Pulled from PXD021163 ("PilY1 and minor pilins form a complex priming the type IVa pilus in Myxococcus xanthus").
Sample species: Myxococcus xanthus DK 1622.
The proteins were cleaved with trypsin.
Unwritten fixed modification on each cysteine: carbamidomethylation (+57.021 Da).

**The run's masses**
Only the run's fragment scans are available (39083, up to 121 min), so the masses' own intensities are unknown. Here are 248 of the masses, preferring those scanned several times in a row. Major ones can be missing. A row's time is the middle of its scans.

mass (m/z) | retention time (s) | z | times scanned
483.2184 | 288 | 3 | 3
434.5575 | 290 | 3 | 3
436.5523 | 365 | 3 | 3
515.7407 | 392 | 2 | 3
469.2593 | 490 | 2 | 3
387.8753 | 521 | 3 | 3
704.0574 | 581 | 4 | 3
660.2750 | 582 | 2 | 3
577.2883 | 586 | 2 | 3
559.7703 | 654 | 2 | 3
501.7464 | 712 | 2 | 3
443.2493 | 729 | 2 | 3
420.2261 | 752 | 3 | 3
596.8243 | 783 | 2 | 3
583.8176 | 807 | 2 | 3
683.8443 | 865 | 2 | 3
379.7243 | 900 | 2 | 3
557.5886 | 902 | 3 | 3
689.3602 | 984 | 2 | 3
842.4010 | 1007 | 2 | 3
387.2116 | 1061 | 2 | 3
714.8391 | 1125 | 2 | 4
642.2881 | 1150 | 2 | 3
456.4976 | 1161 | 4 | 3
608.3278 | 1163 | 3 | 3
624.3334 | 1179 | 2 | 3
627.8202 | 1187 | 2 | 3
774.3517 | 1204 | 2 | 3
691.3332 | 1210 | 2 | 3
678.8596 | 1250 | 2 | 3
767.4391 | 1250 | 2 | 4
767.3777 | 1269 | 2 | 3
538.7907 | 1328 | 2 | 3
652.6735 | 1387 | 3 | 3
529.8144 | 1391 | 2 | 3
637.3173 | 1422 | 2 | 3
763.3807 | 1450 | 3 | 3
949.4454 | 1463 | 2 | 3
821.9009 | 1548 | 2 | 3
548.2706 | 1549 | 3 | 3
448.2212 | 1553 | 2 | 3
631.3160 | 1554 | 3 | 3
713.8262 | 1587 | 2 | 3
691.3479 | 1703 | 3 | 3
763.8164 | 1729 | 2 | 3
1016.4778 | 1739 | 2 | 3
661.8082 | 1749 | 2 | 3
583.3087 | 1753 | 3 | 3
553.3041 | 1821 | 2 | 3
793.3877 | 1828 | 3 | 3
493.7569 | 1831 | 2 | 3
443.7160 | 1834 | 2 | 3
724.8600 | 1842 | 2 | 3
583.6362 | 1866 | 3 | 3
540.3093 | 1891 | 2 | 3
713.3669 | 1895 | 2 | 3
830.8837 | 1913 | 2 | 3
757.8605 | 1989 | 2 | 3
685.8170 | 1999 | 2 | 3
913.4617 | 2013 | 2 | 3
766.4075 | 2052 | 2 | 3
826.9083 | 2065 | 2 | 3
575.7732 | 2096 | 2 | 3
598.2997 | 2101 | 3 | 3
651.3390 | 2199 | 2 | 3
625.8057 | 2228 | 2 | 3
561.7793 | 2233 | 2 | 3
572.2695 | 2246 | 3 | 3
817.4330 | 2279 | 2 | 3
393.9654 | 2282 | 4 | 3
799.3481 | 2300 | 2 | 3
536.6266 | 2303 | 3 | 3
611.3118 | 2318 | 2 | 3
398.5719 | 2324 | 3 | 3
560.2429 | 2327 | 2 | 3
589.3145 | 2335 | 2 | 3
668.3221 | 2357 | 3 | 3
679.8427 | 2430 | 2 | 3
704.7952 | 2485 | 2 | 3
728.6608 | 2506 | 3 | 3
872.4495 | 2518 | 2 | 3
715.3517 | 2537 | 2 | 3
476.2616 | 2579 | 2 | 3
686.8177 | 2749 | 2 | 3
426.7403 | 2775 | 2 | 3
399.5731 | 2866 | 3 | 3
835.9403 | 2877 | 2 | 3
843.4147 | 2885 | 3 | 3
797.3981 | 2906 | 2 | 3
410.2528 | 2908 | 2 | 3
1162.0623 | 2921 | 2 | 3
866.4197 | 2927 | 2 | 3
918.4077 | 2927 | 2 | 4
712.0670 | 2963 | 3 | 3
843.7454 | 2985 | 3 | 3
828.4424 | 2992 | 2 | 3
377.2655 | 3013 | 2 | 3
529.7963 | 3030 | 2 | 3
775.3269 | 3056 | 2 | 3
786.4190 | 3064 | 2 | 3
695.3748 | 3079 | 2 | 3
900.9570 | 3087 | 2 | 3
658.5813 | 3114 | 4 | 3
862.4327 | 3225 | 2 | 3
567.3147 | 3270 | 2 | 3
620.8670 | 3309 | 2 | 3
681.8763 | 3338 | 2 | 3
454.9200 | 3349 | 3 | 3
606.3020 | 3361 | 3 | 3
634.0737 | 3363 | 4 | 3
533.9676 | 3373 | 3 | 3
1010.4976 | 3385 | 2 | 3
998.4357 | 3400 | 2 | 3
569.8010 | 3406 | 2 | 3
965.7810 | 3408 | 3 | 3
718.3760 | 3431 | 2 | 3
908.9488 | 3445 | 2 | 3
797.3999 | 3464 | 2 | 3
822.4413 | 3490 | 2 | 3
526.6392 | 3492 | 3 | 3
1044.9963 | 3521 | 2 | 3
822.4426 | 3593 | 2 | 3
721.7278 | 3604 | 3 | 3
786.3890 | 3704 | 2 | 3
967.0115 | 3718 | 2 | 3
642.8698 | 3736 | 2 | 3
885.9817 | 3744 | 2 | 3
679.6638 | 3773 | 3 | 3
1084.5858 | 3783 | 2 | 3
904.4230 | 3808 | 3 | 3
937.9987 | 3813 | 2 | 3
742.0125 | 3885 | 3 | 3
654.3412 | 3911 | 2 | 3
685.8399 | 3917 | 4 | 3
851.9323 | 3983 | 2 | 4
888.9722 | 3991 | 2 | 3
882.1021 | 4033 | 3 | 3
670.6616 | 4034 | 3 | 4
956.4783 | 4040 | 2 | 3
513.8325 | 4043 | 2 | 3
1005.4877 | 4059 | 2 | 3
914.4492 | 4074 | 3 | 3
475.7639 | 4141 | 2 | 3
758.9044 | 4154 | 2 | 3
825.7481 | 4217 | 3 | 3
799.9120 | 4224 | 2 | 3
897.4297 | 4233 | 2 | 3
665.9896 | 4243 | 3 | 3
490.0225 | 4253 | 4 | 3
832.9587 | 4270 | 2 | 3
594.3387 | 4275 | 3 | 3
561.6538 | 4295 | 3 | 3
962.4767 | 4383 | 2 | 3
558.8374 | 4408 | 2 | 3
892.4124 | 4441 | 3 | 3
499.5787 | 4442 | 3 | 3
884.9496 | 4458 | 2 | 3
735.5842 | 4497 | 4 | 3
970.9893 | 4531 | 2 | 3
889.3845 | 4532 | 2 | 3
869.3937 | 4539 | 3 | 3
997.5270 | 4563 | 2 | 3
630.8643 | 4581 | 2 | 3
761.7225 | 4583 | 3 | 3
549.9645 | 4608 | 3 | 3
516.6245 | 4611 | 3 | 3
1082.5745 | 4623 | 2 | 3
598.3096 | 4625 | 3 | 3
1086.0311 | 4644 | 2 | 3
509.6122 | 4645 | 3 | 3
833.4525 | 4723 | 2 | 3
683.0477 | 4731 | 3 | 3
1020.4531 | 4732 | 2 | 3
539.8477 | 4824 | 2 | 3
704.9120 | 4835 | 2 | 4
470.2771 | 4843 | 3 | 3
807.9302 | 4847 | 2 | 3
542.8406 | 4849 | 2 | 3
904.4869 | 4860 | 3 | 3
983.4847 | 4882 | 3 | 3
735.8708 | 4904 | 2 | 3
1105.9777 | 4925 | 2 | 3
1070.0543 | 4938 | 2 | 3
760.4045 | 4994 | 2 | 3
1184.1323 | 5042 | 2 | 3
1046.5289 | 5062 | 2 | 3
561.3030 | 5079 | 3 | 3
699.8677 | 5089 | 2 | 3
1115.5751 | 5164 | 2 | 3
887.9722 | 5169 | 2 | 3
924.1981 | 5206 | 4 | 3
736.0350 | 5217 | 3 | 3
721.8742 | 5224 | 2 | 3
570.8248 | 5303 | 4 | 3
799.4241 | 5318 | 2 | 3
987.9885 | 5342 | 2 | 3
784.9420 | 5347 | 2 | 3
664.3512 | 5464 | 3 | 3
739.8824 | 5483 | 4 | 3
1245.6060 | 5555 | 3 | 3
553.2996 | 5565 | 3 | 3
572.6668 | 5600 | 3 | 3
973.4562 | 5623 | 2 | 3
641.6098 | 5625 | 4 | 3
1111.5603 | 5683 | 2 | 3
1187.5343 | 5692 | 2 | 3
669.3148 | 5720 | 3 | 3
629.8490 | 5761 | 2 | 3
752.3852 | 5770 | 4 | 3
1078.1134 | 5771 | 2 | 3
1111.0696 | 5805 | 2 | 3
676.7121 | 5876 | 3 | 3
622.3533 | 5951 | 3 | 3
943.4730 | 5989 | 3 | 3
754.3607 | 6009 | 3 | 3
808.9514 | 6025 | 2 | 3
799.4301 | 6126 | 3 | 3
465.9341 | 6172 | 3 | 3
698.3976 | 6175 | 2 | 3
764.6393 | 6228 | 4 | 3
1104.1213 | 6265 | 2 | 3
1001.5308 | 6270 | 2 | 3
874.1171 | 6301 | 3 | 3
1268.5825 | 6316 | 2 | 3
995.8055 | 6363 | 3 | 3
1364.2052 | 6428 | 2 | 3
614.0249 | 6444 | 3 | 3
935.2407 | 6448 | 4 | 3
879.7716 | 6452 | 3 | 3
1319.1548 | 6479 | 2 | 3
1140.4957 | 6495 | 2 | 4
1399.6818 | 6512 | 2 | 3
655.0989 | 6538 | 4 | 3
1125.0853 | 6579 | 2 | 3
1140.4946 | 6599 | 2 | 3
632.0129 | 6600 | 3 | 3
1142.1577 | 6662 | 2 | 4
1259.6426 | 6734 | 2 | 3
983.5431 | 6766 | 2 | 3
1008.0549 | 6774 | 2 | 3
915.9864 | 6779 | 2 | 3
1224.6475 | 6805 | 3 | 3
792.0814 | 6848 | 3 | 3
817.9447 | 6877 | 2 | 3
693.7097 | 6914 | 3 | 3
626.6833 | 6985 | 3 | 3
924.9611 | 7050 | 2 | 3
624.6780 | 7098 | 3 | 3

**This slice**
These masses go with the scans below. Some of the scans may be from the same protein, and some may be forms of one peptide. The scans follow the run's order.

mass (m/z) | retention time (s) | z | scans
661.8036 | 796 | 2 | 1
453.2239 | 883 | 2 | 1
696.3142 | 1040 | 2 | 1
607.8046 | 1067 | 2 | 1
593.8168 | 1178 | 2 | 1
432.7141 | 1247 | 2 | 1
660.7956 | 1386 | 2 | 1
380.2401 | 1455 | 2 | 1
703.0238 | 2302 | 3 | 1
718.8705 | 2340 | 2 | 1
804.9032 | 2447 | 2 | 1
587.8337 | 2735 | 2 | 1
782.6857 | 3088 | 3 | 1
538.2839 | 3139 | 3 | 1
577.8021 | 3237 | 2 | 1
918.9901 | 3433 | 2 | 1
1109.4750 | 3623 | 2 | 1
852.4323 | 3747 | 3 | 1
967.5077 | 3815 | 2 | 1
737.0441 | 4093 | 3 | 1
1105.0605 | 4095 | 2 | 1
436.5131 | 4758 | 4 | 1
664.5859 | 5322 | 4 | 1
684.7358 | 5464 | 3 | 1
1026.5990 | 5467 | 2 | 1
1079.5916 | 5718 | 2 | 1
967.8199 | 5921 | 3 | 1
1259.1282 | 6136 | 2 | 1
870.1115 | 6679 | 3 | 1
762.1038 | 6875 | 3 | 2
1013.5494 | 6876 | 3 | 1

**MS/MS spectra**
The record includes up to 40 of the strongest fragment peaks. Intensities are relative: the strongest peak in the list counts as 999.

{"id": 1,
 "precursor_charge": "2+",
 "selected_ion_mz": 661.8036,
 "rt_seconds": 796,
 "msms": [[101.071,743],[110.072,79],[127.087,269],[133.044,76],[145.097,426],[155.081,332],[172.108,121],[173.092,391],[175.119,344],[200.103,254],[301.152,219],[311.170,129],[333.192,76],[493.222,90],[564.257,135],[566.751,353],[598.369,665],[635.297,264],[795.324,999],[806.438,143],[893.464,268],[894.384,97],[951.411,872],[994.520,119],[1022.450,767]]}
Fragment ions:
immonium Q	101.071
immonium C(cam)	133.044
a2	145.097
b2-H2O	155.081
AQ-CO internal	172.108
b2	173.092
y1	175.119
AQ internal	200.103
b3	301.152
y3	333.192
y4	493.222
y5	564.257
y11-H2O(2+)	566.751
y6	635.297
y7	795.324
y8	894.384
y9	951.411
y10	1022.450
ID: TAQAGVCAACSAR - very strong, 99%

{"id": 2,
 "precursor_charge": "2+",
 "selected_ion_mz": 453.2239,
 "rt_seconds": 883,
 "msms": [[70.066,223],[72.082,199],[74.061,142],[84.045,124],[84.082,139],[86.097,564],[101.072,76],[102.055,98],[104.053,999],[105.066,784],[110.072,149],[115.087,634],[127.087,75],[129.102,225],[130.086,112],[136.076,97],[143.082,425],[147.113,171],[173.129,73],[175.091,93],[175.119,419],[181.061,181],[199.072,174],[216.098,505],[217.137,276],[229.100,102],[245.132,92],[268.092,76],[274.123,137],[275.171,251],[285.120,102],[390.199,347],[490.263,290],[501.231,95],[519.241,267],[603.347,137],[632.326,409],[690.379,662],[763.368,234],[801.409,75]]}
Fragment ions: none
ID: none found

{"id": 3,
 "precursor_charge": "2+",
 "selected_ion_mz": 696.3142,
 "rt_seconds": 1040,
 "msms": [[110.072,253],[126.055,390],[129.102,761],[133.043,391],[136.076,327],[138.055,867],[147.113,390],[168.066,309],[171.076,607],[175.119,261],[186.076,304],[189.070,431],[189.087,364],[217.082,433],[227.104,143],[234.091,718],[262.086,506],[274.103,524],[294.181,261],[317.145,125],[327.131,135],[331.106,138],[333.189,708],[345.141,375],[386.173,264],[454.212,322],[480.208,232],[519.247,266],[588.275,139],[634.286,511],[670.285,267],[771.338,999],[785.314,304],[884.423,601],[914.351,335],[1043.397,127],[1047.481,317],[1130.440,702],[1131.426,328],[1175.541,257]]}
Fragment ions:
immonium H	110.072
immonium Y	136.076
y1	175.119
a2	189.087
b2	217.082
b3	274.103
a4	317.145
b4-H2O	327.131
y3	333.189
b4	345.141
y7(2+)	386.173
y5	519.247
y11(2+)	588.275
y7	771.338
y8	884.423
y9	1047.481
y11	1175.541
ID: SEGAYLHDADGTR - very strong, 99%
Apparently also in the isolation window: CTSEEDTDCFK/2 at m/z 696.26, with y1 147.113, b2 262.086, y2 294.181, y3 454.212, y5 670.285, y6 785.314, y7 914.351, y8 1043.397

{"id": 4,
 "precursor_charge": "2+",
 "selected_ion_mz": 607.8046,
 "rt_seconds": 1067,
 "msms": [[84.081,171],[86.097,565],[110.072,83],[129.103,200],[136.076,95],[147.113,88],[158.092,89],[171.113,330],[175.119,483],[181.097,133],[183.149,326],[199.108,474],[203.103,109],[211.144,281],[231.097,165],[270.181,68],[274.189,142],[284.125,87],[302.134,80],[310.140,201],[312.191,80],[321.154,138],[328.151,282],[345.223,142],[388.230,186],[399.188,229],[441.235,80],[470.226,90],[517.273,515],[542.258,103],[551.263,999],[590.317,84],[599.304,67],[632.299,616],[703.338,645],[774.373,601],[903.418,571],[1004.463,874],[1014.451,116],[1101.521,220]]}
Fragment ions:
immonium L/I	86.097
y1-NH3	158.092
PT-CO internal	171.113
y1	175.119
PT-H2O internal	181.097
a2	183.149
PT internal	199.108
TE-CO internal	203.103
b2	211.144
TE internal	231.097
TEA-H2O internal	284.125
TEA internal	302.134
PTE-H2O internal	310.140
b3	312.191
PTE internal	328.151
y4	388.230
PTEA internal	399.188
b4	441.235
PTEAA internal	470.226
y5	517.273
y11-H2O(2+)	542.258
y11(2+)	551.263
y6	632.299
y7	703.338
y8	774.373
y9	903.418
y10	1004.463
y11	1101.521
ID: IPTEAAN(deam)EAAAR - very strong, 99%

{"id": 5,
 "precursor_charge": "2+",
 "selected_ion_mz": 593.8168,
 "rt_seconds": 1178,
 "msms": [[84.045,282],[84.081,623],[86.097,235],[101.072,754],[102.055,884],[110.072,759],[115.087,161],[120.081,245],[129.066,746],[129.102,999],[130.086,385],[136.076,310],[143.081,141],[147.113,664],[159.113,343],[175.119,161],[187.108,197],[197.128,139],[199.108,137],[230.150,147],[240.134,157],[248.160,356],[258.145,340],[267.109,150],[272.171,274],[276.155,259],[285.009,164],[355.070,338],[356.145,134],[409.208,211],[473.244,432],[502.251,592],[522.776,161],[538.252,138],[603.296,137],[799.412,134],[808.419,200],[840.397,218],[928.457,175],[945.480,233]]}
Fragment ions:
immonium E-H2O	84.045
immonium K-NH3	84.081
immonium Q	101.072
immonium E	102.055
immonium H	110.072
a2	115.087
immonium F	120.081
y1-H2O	129.102
y1-NH3	130.086
b2	143.081
y1	147.113
y2-H2O	230.150
GVT-H2O internal	240.134
y2	248.160
GVT internal	258.145
y8(2+)	473.244
y9(2+)	522.776
y7	808.419
b8	840.397
y8-NH3	928.457
y8	945.480
ID: AAVHEQFGVTK - very strong, 99%

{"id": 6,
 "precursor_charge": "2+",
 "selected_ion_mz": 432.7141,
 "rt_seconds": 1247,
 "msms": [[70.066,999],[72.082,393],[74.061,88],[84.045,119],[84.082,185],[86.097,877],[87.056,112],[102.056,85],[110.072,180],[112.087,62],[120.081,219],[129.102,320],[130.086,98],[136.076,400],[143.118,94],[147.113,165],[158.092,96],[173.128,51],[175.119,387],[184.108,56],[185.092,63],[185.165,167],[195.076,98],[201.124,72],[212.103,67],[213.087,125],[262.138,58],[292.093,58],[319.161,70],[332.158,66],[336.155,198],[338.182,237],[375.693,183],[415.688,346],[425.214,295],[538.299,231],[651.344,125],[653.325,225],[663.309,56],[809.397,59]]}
Fragment ions:
immonium P	70.066
immonium L/I	86.097
a1	87.056
immonium R-NH3	112.087
immonium Y	136.076
y1-NH3	158.092
LS-CO internal	173.128
y1	175.119
a2	184.108
PD-CO internal	185.092
b2-NH3	195.076
LS internal	201.124
b2	212.103
PD internal	213.087
y2	338.182
y6(2+)	375.693
y3	425.214
y4	538.299
y5	653.325
ID: NPDLSYR - very strong, 99%

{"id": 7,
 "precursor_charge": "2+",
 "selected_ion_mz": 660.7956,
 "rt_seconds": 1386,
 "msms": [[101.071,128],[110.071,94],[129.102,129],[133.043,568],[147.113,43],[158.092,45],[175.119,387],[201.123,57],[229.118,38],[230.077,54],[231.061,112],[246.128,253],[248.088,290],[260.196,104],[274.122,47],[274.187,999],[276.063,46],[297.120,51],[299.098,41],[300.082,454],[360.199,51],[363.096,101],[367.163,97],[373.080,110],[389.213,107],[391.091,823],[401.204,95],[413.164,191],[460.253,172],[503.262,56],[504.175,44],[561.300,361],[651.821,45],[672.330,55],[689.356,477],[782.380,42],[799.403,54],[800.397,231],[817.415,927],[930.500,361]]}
Fragment ions:
immonium Q	101.071
immonium C(cam)	133.043
y1-NH3	158.092
y1	175.119
b2	231.061
CI-CO internal	246.128
CI internal	274.122
y2	274.187
N(deam)C internal	276.063
a3	363.096
b3-H2O	373.080
y3	389.213
b3	391.091
y4	460.253
b4	504.175
y5	561.300
y6-NH3	672.330
y6	689.356
y7-H2O	799.403
y7	817.415
y8	930.500
ID: DN(deam)CIQQTADVR - very strong, 98%

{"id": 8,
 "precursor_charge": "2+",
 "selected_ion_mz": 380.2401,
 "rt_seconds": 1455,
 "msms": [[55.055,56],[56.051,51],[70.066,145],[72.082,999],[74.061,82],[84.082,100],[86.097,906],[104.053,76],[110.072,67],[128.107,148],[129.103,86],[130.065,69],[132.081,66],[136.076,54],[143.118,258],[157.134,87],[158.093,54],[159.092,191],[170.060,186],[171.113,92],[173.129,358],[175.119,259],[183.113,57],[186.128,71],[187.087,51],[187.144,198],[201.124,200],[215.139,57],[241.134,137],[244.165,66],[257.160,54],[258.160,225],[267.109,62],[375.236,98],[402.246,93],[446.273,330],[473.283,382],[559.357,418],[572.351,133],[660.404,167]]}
Fragment ions:
immonium V	72.082
immonium T	74.061
immonium L/I	86.097
y1-NH3	158.093
a2	173.129
y1	175.119
b2-H2O	183.113
TI-CO internal	187.144
b2	201.124
TI internal	215.139
y2-NH3	257.160
y3	375.236
y4	446.273
y5	559.357
y6	660.404
ID: VTIATVR - very strong, 99%

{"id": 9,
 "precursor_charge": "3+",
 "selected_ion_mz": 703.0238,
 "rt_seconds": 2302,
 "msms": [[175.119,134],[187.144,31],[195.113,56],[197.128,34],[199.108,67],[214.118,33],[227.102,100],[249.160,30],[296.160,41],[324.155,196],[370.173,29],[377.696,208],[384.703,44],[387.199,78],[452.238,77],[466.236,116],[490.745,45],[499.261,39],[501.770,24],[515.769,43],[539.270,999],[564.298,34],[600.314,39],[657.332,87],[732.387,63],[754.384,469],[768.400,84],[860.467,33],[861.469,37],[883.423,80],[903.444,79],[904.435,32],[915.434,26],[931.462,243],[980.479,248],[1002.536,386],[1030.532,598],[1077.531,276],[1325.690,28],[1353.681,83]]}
Fragment ions:
y1	175.119
PP internal	195.113
VP internal	197.128
PT internal	199.108
GGV internal	214.118
PE internal	227.102
PPE internal	324.155
y3-NH3	370.173
y8(2+)	377.696
b8(2+)	384.703
y3	387.199
b9(2+)	466.236
y10(2+)	490.745
b5	499.261
b10(2+)	515.769
y11(2+)	539.270
b11(2+)	564.298
y6	600.314
y7	657.332
y8	754.384
b8	768.400
y9	883.423
b9	931.462
y10	980.479
a10	1002.536
b10	1030.532
y11	1077.531
a13	1325.690
b13	1353.681
ID: PSSARPTAYVPPEPGGGVPDR - very strong, 99%

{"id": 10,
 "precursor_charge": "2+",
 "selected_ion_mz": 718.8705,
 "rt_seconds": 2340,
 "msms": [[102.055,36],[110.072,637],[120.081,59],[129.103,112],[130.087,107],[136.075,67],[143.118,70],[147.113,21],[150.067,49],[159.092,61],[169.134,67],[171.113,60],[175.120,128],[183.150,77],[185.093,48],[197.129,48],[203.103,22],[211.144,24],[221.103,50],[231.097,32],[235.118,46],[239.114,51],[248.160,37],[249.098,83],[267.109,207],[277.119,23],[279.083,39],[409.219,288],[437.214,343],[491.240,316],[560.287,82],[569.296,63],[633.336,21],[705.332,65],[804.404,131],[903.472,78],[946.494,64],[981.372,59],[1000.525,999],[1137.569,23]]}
Fragment ions:
immonium E	102.055
immonium H	110.072
a2	143.118
PV-CO internal	169.134
b2	171.113
y1	175.120
PV internal	197.129
HP internal	235.118
EH-CO internal	239.114
EH-H2O internal	249.098
EH internal	267.109
a4	409.219
b4	437.214
y4	491.240
y10-H2O(2+)	560.287
y10(2+)	569.296
b6	633.336
y6	705.332
y7	804.404
y8	903.472
b9	946.494
y9	1000.525
ID: GLEHPVVVDVGCR - very strong, 99%

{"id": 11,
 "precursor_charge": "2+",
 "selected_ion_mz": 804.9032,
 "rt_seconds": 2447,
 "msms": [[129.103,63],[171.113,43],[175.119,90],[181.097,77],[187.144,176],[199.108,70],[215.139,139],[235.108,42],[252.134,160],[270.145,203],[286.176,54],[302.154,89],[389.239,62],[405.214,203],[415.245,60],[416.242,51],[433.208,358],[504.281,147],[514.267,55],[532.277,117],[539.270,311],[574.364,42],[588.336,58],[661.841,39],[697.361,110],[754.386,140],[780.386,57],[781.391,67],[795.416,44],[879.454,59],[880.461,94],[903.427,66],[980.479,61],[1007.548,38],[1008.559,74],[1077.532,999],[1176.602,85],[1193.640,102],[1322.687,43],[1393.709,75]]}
Relative to scan 9, this peptide measures about 498.26 Da lighter. Shared peaks include that scan's y1, y8, y10, y11 and y11(2+). Moved by the same mass: that scan's b8 to 270.145 (b3 here), b9 to 433.208 (b4 here), b10 to 532.277 (b5 here).
Fragment ions:
a2	171.113
y1	175.119
b2-H2O	181.097
b2	199.108
AY internal	235.108
b3-H2O	252.134
b3	270.145
a4	405.214
b4	433.208
a5	504.281
b5-H2O	514.267
b5	532.277
y11(2+)	539.270
y8	754.386
y10	980.479
y11	1077.532
y12	1176.602
ID: PTAYVPPEPGGGVPDR - strong, 90%

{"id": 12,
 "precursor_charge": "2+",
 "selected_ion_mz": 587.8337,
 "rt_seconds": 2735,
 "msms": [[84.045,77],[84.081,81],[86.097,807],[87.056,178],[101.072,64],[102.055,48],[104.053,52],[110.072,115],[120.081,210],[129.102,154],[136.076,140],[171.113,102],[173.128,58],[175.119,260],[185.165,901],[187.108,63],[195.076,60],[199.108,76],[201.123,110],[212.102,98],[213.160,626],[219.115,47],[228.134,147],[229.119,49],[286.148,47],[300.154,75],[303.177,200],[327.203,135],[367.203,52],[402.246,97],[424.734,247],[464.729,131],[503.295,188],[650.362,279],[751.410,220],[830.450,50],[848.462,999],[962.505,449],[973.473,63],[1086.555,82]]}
Fragment ions:
immonium Q-NH3	84.045
immonium L/I	86.097
immonium N	87.056
immonium Q	101.072
immonium F	120.081
PT-CO internal	171.113
TV-CO internal	173.128
y1	175.119
a2	185.165
PT internal	199.108
TV internal	201.123
NP internal	212.102
b2	213.160
LN internal	228.134
y2-NH3	286.148
y2	303.177
b3	327.203
y6-H2O(2+)	367.203
y3	402.246
y7(2+)	424.734
y4	503.295
y5	650.362
y6	751.410
y7-H2O	830.450
y7	848.462
y8	962.505
ID: VLNPTFTVQR - very strong, 99%

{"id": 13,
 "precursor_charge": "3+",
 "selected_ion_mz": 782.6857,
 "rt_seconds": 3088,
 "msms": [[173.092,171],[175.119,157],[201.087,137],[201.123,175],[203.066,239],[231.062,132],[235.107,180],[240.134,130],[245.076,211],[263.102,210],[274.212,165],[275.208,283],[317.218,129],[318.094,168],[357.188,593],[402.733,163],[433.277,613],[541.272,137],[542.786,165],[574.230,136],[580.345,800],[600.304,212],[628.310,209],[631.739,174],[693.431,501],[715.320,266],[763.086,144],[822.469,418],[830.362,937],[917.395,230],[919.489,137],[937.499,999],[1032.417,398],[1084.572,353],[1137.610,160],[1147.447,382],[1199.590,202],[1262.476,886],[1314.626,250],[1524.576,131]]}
Fragment ions:
a2	173.092
b2	201.087
SD internal	203.066
DD internal	231.062
DF-CO internal	235.107
DE internal	245.076
DF internal	263.102
y2	275.208
DSD internal	318.094
b3	357.188
y7-H2O(2+)	402.733
y4	433.277
b5	541.272
y9(2+)	542.786
b11(2+)	574.230
y5	580.345
y10(2+)	600.304
b6	628.310
b12(2+)	631.739
y6	693.431
y12(2+)	715.320
y7	822.469
b8	830.362
b9	917.395
y8-H2O	919.489
y8	937.499
b10	1032.417
y9	1084.572
b11	1147.447
y10	1199.590
b12	1262.476
y11	1314.626
b14	1524.576
ID: AERPSSSDSDDDFDELFGTKK - very strong, 99%

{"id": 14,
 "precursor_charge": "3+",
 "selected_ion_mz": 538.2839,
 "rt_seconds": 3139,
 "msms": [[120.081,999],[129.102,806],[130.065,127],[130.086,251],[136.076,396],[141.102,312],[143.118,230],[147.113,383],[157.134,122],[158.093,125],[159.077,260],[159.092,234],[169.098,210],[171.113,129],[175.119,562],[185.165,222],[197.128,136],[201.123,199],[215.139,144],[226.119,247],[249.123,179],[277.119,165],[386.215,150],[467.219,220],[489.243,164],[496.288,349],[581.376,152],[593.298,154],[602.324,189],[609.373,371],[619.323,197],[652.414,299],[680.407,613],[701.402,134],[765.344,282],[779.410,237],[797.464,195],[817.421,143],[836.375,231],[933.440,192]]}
Fragment ions:
y1-H2O	129.102
y1-NH3	130.086
y1	147.113
PAG internal	226.119
y9(2+)	467.219
b4	496.288
a5	581.376
y5	593.298
b5	609.373
a6	652.414
b6	680.407
y7	765.344
y8	836.375
y9	933.440
ID: RPEILAPAGDLDSMK - very strong, 99%

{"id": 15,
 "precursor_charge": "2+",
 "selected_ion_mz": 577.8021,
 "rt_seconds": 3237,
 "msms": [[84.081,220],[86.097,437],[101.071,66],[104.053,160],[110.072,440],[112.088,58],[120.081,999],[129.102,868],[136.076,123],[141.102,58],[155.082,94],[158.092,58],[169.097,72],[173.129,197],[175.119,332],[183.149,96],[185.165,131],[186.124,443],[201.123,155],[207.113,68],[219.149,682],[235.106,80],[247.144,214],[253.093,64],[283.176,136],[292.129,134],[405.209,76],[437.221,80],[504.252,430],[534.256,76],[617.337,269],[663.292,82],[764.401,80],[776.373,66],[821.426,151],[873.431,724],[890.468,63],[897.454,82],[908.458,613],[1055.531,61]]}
Fragment ions:
immonium L/I	86.097
immonium R-NH3	112.088
immonium F	120.081
y1-NH3	158.092
y1	175.119
FS-CO internal	207.113
a2	219.149
FS internal	235.106
b2	247.144
FSG internal	292.129
y5	504.252
y6	617.337
y7	764.401
y8	821.426
y9	908.458
y10	1055.531
ID: VFSGFLGASNR - very strong, 99%

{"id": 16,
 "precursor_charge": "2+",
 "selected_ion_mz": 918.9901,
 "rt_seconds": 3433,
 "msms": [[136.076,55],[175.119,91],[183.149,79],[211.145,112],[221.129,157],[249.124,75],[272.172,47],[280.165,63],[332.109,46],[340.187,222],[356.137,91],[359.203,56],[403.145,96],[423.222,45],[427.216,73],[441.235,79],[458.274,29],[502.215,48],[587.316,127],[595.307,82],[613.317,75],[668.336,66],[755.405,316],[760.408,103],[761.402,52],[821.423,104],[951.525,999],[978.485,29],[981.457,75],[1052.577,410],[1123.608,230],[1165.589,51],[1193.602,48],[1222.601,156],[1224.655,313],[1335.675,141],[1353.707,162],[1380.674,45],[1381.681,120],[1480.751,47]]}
Fragment ions:
y1	175.119
PL-CO internal	183.149
PL internal	211.145
y2	272.172
PLE internal	340.187
y3	359.203
SPLE internal	427.216
PLET internal	441.235
y4	458.274
y5	587.316
b6-H2O	595.307
b6	613.317
y7	755.405
y9	951.525
y10	1052.577
y11	1123.608
y12	1224.655
y13-H2O	1335.675
y13	1353.707
ID: VSSPLETATPVPAEVSPR - very strong, 99%

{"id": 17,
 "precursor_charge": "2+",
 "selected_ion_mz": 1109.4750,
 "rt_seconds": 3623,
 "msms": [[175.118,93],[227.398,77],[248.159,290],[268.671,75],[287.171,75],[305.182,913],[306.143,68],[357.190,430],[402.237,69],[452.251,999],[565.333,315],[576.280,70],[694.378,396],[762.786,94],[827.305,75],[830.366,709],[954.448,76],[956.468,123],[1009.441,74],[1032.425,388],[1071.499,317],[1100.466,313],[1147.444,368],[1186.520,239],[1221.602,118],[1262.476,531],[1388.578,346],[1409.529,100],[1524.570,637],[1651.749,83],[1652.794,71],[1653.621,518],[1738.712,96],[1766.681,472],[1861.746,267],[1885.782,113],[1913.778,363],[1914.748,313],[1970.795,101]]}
Compared with scan 13, the neutral mass is about 128.10 Da lighter. Shared peaks include that scan's b3, b8, b10, b11, b12 and b14. Shifted by that mass: that scan's y4 to 305.182 (y3 here), y5 to 452.251 (y4 here), y6 to 565.333 (y5 here), y7 to 694.378 (y6 here), y9 to 956.468 (y8 here).
Fragment ions:
y2	248.159
y3-H2O	287.171
y3	305.182
FGT internal	306.143
b3	357.190
y4	452.251
y5	565.333
y6	694.378
b14(2+)	762.786
b15(2+)	827.305
b8	830.366
y8	956.468
y18(2+)	1009.441
b10	1032.425
y9	1071.499
precursor-H2O(2+)	1100.466
b11	1147.444
y10	1186.520
b12	1262.476
y12	1388.578
b13	1409.529
b14	1524.570
b15	1653.621
a16	1738.712
b16	1766.681
y17	1861.746
a17	1885.782
b17	1913.778
b18	1970.795
ID: AERPSSSDSDDDFDELFGTK - very strong, 99%

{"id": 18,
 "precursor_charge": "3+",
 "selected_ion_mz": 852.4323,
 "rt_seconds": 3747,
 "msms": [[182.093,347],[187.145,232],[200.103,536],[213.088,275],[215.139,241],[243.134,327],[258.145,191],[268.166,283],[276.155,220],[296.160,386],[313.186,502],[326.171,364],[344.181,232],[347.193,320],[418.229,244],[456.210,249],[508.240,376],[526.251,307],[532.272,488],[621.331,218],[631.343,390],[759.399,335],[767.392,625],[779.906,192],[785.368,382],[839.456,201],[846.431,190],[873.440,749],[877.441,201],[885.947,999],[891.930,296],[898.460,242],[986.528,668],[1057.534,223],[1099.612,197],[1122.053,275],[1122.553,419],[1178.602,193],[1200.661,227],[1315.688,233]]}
Fragment ions:
b2-H2O	182.093
TL-CO internal	187.145
b2	200.103
PD internal	213.088
TL internal	215.139
IE internal	243.134
y2-H2O	258.145
y2	276.155
b3-NH3	296.160
b3	313.186
IET-H2O internal	326.171
IET internal	344.181
y3	347.193
y4	418.229
PDDK internal	456.210
b5-NH3	526.251
y5	532.272
y6	631.343
y7	759.399
b7-H2O	767.392
y14(2+)	779.906
precursor-H2O(3+)	846.431
y8	873.440
y16-NH3(2+)	877.441
y16(2+)	885.947
y9	986.528
y19(2+)	1057.534
y10	1099.612
y20(2+)	1122.053
y20(2+) isotope	1122.553
y21(2+)	1178.602
y11	1200.661
y12	1315.688
ID: QAIETLEPDDKDTLLNQVNAAEK - very strong, 99%

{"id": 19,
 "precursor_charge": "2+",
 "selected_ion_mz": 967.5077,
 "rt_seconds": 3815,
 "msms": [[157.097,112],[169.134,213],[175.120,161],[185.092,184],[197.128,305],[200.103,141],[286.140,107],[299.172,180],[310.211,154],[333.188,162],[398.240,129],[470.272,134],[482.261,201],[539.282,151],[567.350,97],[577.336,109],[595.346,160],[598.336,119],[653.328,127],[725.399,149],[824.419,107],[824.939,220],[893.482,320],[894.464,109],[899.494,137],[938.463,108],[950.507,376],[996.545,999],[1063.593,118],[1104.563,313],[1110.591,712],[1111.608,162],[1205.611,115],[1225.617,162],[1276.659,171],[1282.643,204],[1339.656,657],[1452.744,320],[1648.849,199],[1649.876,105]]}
Fragment ions: none
ID: none found

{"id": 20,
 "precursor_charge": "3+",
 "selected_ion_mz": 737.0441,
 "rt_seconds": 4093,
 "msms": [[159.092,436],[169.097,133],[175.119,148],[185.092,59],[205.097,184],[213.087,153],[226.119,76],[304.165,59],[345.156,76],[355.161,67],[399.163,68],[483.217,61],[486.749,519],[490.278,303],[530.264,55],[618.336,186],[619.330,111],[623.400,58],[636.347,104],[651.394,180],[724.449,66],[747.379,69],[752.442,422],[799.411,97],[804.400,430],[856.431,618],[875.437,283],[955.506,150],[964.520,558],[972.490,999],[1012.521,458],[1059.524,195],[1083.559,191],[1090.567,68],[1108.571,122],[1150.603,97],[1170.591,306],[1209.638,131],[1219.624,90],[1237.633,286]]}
Fragment ions:
immonium W	159.092
PA internal	169.097
y1	175.119
SP internal	185.092
PD internal	213.087
QP internal	226.119
EQP internal	355.161
PDW internal	399.163
PAGEQ internal	483.217
y9(2+)	486.749
y4	490.278
y10(2+)	530.264
y5	618.336
a6	623.400
b6	651.394
a7	724.449
y6	747.379
b7	752.442
y7	804.400
y8	875.437
b9	964.520
y9	972.490
y10	1059.524
b10	1150.603
a11	1209.638
b11-H2O	1219.624
b11	1237.633
ID: RPNIGITPDWSPAGEQPFAR - very strong, 99%
Apparently also in the isolation window: FGVSAGVGYSFGAVR/2 at m/z 737.38, with b2 205.097, b3 304.165, y6 636.347, y7 799.411, y8 856.431, y9 955.506, y10 1012.521, y11 1083.559, y12 1170.591

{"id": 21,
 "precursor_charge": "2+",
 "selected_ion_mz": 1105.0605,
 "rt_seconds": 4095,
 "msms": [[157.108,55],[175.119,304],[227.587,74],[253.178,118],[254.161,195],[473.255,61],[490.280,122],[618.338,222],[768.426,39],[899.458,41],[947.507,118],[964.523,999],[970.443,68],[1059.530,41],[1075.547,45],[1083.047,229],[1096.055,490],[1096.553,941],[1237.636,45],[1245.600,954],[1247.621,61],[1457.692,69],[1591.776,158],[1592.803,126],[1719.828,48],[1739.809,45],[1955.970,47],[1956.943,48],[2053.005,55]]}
Same neutral mass as scan 20, at another charge and at about the same time. Shared peaks include scan 20's b9, b11, y1, y4, y5 and y10.
Fragment ions:
y1-H2O	157.108
y1	175.119
b2	254.161
y4-NH3	473.255
y4	490.280
y5	618.338
b9-NH3	947.507
b9	964.523
y10	1059.530
precursor-H2O(2+)	1096.055
precursor-NH3(2+)	1096.553
b11	1237.636
y11	1245.600
y13	1457.692
b15	1591.776
b16	1719.828
y18	1955.970
y19	2053.005
ID: RPNIGITPDWSPAGEQPFAR - strong, 90%

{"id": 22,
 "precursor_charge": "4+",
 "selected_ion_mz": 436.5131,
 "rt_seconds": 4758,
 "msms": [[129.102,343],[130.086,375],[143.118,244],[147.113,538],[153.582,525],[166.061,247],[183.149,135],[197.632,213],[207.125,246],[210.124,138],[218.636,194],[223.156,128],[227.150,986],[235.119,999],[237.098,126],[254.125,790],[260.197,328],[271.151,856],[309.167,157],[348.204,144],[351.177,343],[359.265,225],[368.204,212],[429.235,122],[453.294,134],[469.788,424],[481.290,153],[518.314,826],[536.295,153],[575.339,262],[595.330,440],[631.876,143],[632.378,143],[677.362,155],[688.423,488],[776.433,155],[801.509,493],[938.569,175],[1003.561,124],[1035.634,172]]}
Fragment ions:
y1-H2O	129.102
y1-NH3	130.086
y1	147.113
PH-CO internal	207.125
PH internal	235.119
b2-NH3	254.125
y2	260.197
b2	271.151
LPH internal	348.204
b3-NH3	351.177
y3	359.265
b3	368.204
LTDV internal	429.235
a4	453.294
y8(2+)	469.788
b4	481.290
y9(2+)	518.314
y5	575.339
b6	595.330
y12(2+)	631.876
y12(2+) isotope	632.378
PHILTD internal	677.362
y6	688.423
y7	801.509
y8	938.569
ID: NRPLGGLPHILTDVLK - very strong, 99%

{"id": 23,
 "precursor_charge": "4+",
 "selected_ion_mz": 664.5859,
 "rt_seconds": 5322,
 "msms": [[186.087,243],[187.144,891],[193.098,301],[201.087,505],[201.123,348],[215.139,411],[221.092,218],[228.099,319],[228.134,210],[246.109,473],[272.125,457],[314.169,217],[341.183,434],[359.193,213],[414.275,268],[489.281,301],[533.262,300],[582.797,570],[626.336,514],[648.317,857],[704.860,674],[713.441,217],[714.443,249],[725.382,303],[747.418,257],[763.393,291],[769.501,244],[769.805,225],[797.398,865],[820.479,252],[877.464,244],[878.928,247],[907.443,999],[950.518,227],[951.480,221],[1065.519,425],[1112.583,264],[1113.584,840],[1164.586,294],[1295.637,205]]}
Fragment ions:
GQ internal	186.087
TL-CO internal	187.144
GY-CO internal	193.098
AE internal	201.087
TL internal	215.139
GY internal	221.092
b3-H2O	228.099
AVG internal	228.134
b3	246.109
AEA internal	272.125
LAE internal	314.169
b4-H2O	341.183
b4	359.193
y4	489.281
y9(2+)	533.262
y10(2+)	582.797
y5	626.336
y11(2+)	648.317
y12(2+)	704.860
b8-H2O	725.382
y6	763.393
y14(2+)	797.398
y15(2+)	878.928
y16(2+)	907.443
y8	951.480
y9	1065.519
y10	1164.586
y11	1295.637
ID: SGTLLAEAVGYGQLMVNSTHHQSVR - very strong, 99%

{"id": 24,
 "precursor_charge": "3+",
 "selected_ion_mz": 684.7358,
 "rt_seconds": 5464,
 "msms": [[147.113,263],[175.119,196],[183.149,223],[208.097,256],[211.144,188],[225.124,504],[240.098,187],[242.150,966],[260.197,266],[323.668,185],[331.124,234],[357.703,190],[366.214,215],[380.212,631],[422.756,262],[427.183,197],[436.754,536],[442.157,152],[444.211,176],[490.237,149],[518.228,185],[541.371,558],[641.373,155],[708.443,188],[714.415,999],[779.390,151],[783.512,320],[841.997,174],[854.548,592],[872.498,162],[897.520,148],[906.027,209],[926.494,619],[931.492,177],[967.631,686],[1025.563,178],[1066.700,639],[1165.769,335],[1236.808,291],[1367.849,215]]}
Fragment ions:
y1	147.113
b2-NH3	225.124
b2	242.150
y2	260.197
QSD internal	331.124
QSDI internal	444.211
y5	541.371
y7	783.512
y16(2+)	841.997
y8	854.548
y17-NH3(2+)	897.520
y17(2+)	906.027
y9	967.631
y10	1066.700
y11	1165.769
y12	1236.808
y13	1367.849
ID: LQQSDIMAVVLANKPAIIK - very strong, 99%

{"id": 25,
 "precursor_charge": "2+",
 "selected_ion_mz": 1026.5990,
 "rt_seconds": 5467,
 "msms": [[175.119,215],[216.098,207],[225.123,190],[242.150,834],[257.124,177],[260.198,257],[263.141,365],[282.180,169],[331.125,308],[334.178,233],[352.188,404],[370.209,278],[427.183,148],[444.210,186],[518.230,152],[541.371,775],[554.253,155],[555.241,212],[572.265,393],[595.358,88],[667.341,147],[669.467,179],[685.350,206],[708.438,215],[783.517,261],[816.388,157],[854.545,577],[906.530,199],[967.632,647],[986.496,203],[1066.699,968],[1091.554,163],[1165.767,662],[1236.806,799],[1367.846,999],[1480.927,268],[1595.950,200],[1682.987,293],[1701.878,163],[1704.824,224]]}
The same neutral mass as scan 24, at another charge and at about the same time. Recurring here: scan 24's y2, y5, y8, y9, y10, y11, y12 and y13.
Fragment ions:
QS internal	216.098
b2-NH3	225.123
b2	242.150
QQ internal	257.124
y2	260.198
PAI internal	282.180
QSD internal	331.125
b3	370.209
QSDI internal	444.210
y5	541.371
b5-H2O	554.253
b5-NH3	555.241
b5	572.265
b6-H2O	667.341
y6	669.467
b6	685.350
b7	816.388
y8	854.545
y9	967.632
b9	986.496
y10	1066.699
y11	1165.767
y12	1236.806
y13	1367.846
y14	1480.927
y15	1595.950
y16	1682.987
ID: LQQSDIMAVVLANKPAIIK - very strong, 99%

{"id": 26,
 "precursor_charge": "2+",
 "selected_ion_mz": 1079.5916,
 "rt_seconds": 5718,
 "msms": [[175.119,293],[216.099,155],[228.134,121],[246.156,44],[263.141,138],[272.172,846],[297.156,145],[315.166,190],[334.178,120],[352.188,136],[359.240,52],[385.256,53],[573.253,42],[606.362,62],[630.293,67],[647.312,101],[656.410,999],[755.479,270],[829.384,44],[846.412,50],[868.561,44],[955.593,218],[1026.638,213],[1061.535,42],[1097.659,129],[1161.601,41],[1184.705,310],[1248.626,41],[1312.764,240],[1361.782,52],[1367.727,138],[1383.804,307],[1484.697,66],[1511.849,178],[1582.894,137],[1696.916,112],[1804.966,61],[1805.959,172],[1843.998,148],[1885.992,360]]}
Fragment ions:
y1	175.119
b2	216.099
y2	246.156
b3-H2O	297.156
b3	315.166
y3	359.240
b6-NH3	630.293
b6	647.312
y6	656.410
y7	755.479
b8-NH3	829.384
b8	846.412
y8	868.561
y9	955.593
y10	1026.638
y11	1097.659
y12	1184.705
y13	1312.764
y14	1383.804
y15	1511.849
y16	1582.894
y17	1696.916
y18	1843.998
ID: NTVFNAQAQSAASLVPSLLAR - strong, 90%

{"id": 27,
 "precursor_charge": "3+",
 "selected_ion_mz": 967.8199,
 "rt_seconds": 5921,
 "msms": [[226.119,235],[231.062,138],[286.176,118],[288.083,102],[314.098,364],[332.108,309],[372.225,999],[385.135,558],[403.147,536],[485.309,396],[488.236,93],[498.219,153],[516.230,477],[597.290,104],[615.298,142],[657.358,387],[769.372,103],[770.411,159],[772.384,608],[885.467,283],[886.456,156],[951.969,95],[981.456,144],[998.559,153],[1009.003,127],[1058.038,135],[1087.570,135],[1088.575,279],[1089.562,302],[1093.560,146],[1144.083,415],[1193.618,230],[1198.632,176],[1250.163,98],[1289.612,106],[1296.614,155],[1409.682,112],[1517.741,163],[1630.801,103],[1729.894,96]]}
Fragment ions: none
ID: unassigned

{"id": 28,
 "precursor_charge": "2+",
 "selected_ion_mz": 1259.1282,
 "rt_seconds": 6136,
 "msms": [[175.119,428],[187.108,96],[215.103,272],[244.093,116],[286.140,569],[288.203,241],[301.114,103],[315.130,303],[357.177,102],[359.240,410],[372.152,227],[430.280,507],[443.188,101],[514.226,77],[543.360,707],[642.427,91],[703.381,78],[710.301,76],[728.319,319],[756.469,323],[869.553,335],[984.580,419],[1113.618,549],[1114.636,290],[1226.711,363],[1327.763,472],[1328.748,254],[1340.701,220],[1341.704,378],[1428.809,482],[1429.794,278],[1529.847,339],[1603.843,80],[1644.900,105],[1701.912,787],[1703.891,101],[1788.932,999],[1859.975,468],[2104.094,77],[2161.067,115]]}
Fragment ions: none
ID: no confident match

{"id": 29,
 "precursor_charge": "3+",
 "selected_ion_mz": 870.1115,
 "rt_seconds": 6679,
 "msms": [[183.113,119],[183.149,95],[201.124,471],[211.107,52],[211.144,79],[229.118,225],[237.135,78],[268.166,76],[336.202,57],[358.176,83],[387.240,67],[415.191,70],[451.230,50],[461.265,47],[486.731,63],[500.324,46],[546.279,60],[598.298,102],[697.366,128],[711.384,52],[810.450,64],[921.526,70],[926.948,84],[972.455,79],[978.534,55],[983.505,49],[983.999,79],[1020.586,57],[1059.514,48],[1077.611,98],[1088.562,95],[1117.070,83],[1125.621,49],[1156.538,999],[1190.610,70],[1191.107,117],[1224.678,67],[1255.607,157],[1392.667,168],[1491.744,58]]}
Fragment ions:
PL-CO internal	183.149
a2	201.124
b2-H2O	211.107
PL internal	211.144
b2	229.118
VH internal	237.135
GPL internal	268.166
VVH internal	336.202
b3-H2O	358.176
DVVH internal	451.230
y9(2+)	486.731
y5	546.279
y17(2+)	926.948
y9	972.455
y20(2+)	1088.562
y21(2+)	1117.070
y11	1156.538
y22(2+)	1190.610
y22(2+) isotope	1191.107
y12	1255.607
y13	1392.667
y14	1491.744
ID: EVFGPLLFDVVHVPSPAEEGGWAR - strong, 90%

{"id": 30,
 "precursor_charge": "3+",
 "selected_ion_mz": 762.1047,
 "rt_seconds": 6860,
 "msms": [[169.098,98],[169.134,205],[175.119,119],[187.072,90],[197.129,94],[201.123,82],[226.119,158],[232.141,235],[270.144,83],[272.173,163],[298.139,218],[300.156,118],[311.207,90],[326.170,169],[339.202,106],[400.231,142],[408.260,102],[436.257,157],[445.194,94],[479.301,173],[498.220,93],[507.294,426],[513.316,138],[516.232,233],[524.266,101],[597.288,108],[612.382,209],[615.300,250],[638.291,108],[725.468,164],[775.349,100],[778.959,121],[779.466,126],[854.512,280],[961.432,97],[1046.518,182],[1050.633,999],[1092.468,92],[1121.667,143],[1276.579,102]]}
Fragment ions: none
ID: unidentified

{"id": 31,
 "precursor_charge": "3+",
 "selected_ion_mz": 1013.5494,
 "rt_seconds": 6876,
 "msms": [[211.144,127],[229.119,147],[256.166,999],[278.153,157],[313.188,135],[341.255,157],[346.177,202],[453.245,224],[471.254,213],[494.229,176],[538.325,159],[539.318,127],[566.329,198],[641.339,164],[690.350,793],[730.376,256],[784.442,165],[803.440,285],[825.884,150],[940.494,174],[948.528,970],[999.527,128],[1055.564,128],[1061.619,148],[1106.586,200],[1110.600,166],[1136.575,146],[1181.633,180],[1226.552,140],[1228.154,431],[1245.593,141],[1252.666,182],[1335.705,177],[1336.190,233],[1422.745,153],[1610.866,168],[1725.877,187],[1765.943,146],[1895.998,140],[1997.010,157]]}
Fragment ions:
LP internal	211.144
LD internal	229.119
b3	256.166
y2	278.153
AALG internal	313.188
TPF internal	346.177
y4	494.229
b7-H2O	566.329
y6	690.350
y7	803.440
y8	940.494
y21(2+)	1055.564
y10	1110.600
y11	1181.633
y24(2+)	1228.154
y12	1252.666
y27(2+)	1335.705
y16	1610.866
y17	1725.877
y19	1895.998
y20	1997.010
ID: LAALGGTPFTLTGLDTSGLAAGLHLPVSEMK - very strong, 99%

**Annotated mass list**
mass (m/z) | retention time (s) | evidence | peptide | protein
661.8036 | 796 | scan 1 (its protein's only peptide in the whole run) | TAQAGVCAACSAR | B box-type domain-containing protein (Q1D0H6) (rests on one peptide)
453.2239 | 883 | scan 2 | no label | -
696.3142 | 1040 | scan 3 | SEGAYLHDADGTR | bioA
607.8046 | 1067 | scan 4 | IPTEAAN(deam)EAAAR | agmX
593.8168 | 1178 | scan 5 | AAVHEQFGVTK | Peptidase, U32 family (Q1D047)
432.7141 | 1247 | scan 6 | NPDLSYR | Uncharacterized protein (Q1D5W5)
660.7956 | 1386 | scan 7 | DN(deam)CIQQTADVR | Uncharacterized protein (Q1D5W5)
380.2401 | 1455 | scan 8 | VTIATVR | Peptidase, U32 family (Q1D047)
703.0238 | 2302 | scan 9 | PSSARPTAYVPPEPGGGVPDR | agmX
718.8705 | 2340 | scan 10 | GLEHPVVVDVGCR | Peptidase, U32 family (Q1D047)
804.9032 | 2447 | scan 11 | PTAYVPPEPGGGVPDR | agmX
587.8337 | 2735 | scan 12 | VLNPTFTVQR | Peptidase, U32 family (Q1D047)
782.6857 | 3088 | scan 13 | AERPSSSDSDDDFDELFGTKK | agmX
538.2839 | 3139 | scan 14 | RPEILAPAGDLDSMK | Peptidase, U32 family (Q1D047)
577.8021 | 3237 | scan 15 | VFSGFLGASNR | bioA
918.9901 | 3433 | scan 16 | VSSPLETATPVPAEVSPR | Peptidase, U32 family (Q1D047)
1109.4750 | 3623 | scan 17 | AERPSSSDSDDDFDELFGTK | agmX
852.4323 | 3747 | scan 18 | QAIETLEPDDKDTLLNQVNAAEK | Uncharacterized protein (Q1D5W5)
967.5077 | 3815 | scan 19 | no label | -
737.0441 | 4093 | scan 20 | RPNIGITPDWSPAGEQPFAR | Class I glutamine amidotransferase family protein (Q1D283)
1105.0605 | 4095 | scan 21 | RPNIGITPDWSPAGEQPFAR | Class I glutamine amidotransferase family protein (Q1D283)
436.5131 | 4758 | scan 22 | NRPLGGLPHILTDVLK | nuoH
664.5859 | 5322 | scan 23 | SGTLLAEAVGYGQLMVNSTHHQSVR | Class I glutamine amidotransferase family protein (Q1D283)
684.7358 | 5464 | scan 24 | LQQSDIMAVVLANKPAIIK | agmX
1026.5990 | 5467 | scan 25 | LQQSDIMAVVLANKPAIIK | agmX
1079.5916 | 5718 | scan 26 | NTVFNAQAQSAASLVPSLLAR | Peptidase, U32 family (Q1D047)
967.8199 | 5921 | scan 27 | no label | -
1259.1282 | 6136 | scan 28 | no label | -
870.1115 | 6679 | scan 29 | EVFGPLLFDVVHVPSPAEEGGWAR | bioA
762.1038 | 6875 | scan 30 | no label | -
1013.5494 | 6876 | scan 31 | LAALGGTPFTLTGLDTSGLAAGLHLPVSEMK | Peptidase, U32 family (Q1D047)

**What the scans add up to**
- Scans 3, 15 and 29: 3 peptides of Adenosylmethionine-8-amino-7-oxononanoate aminotransferase (bioA, Q1DFH5). These scans cover residues 36-48, 177-200 and 303-313 of its 443 residues.
- Scans 4, 9, 11, 13, 17, 24 and 25: 6 peptides of Adventurous gliding motility protein AgmX (agmX, Q1D2V2). These scans cover residues 110-121, 536-556 and 563-602 of its 674 residues.
- Scans 5, 8, 10, 12, 14, 16, 26 and 31: 8 peptides of Peptidase, U32 family (MXAN_5839, Q1D047). These scans cover residues 5-19, 362-379, 507-537, 633-639, 780-813, 854-864 and 869-878 of its 878 residues.
- Scans 6, 7 and 18: 3 peptides of Uncharacterized protein (MXAN_3776, Q1D5W5). These scans cover residues 105-111, 122-132 and 169-191 of its 215 residues.
- Scans 20, 21 and 23: 2 peptides of Class I glutamine amidotransferase family protein (MXAN_5086, Q1D283). These scans cover residues 14-33 and 169-193 of its 254 residues.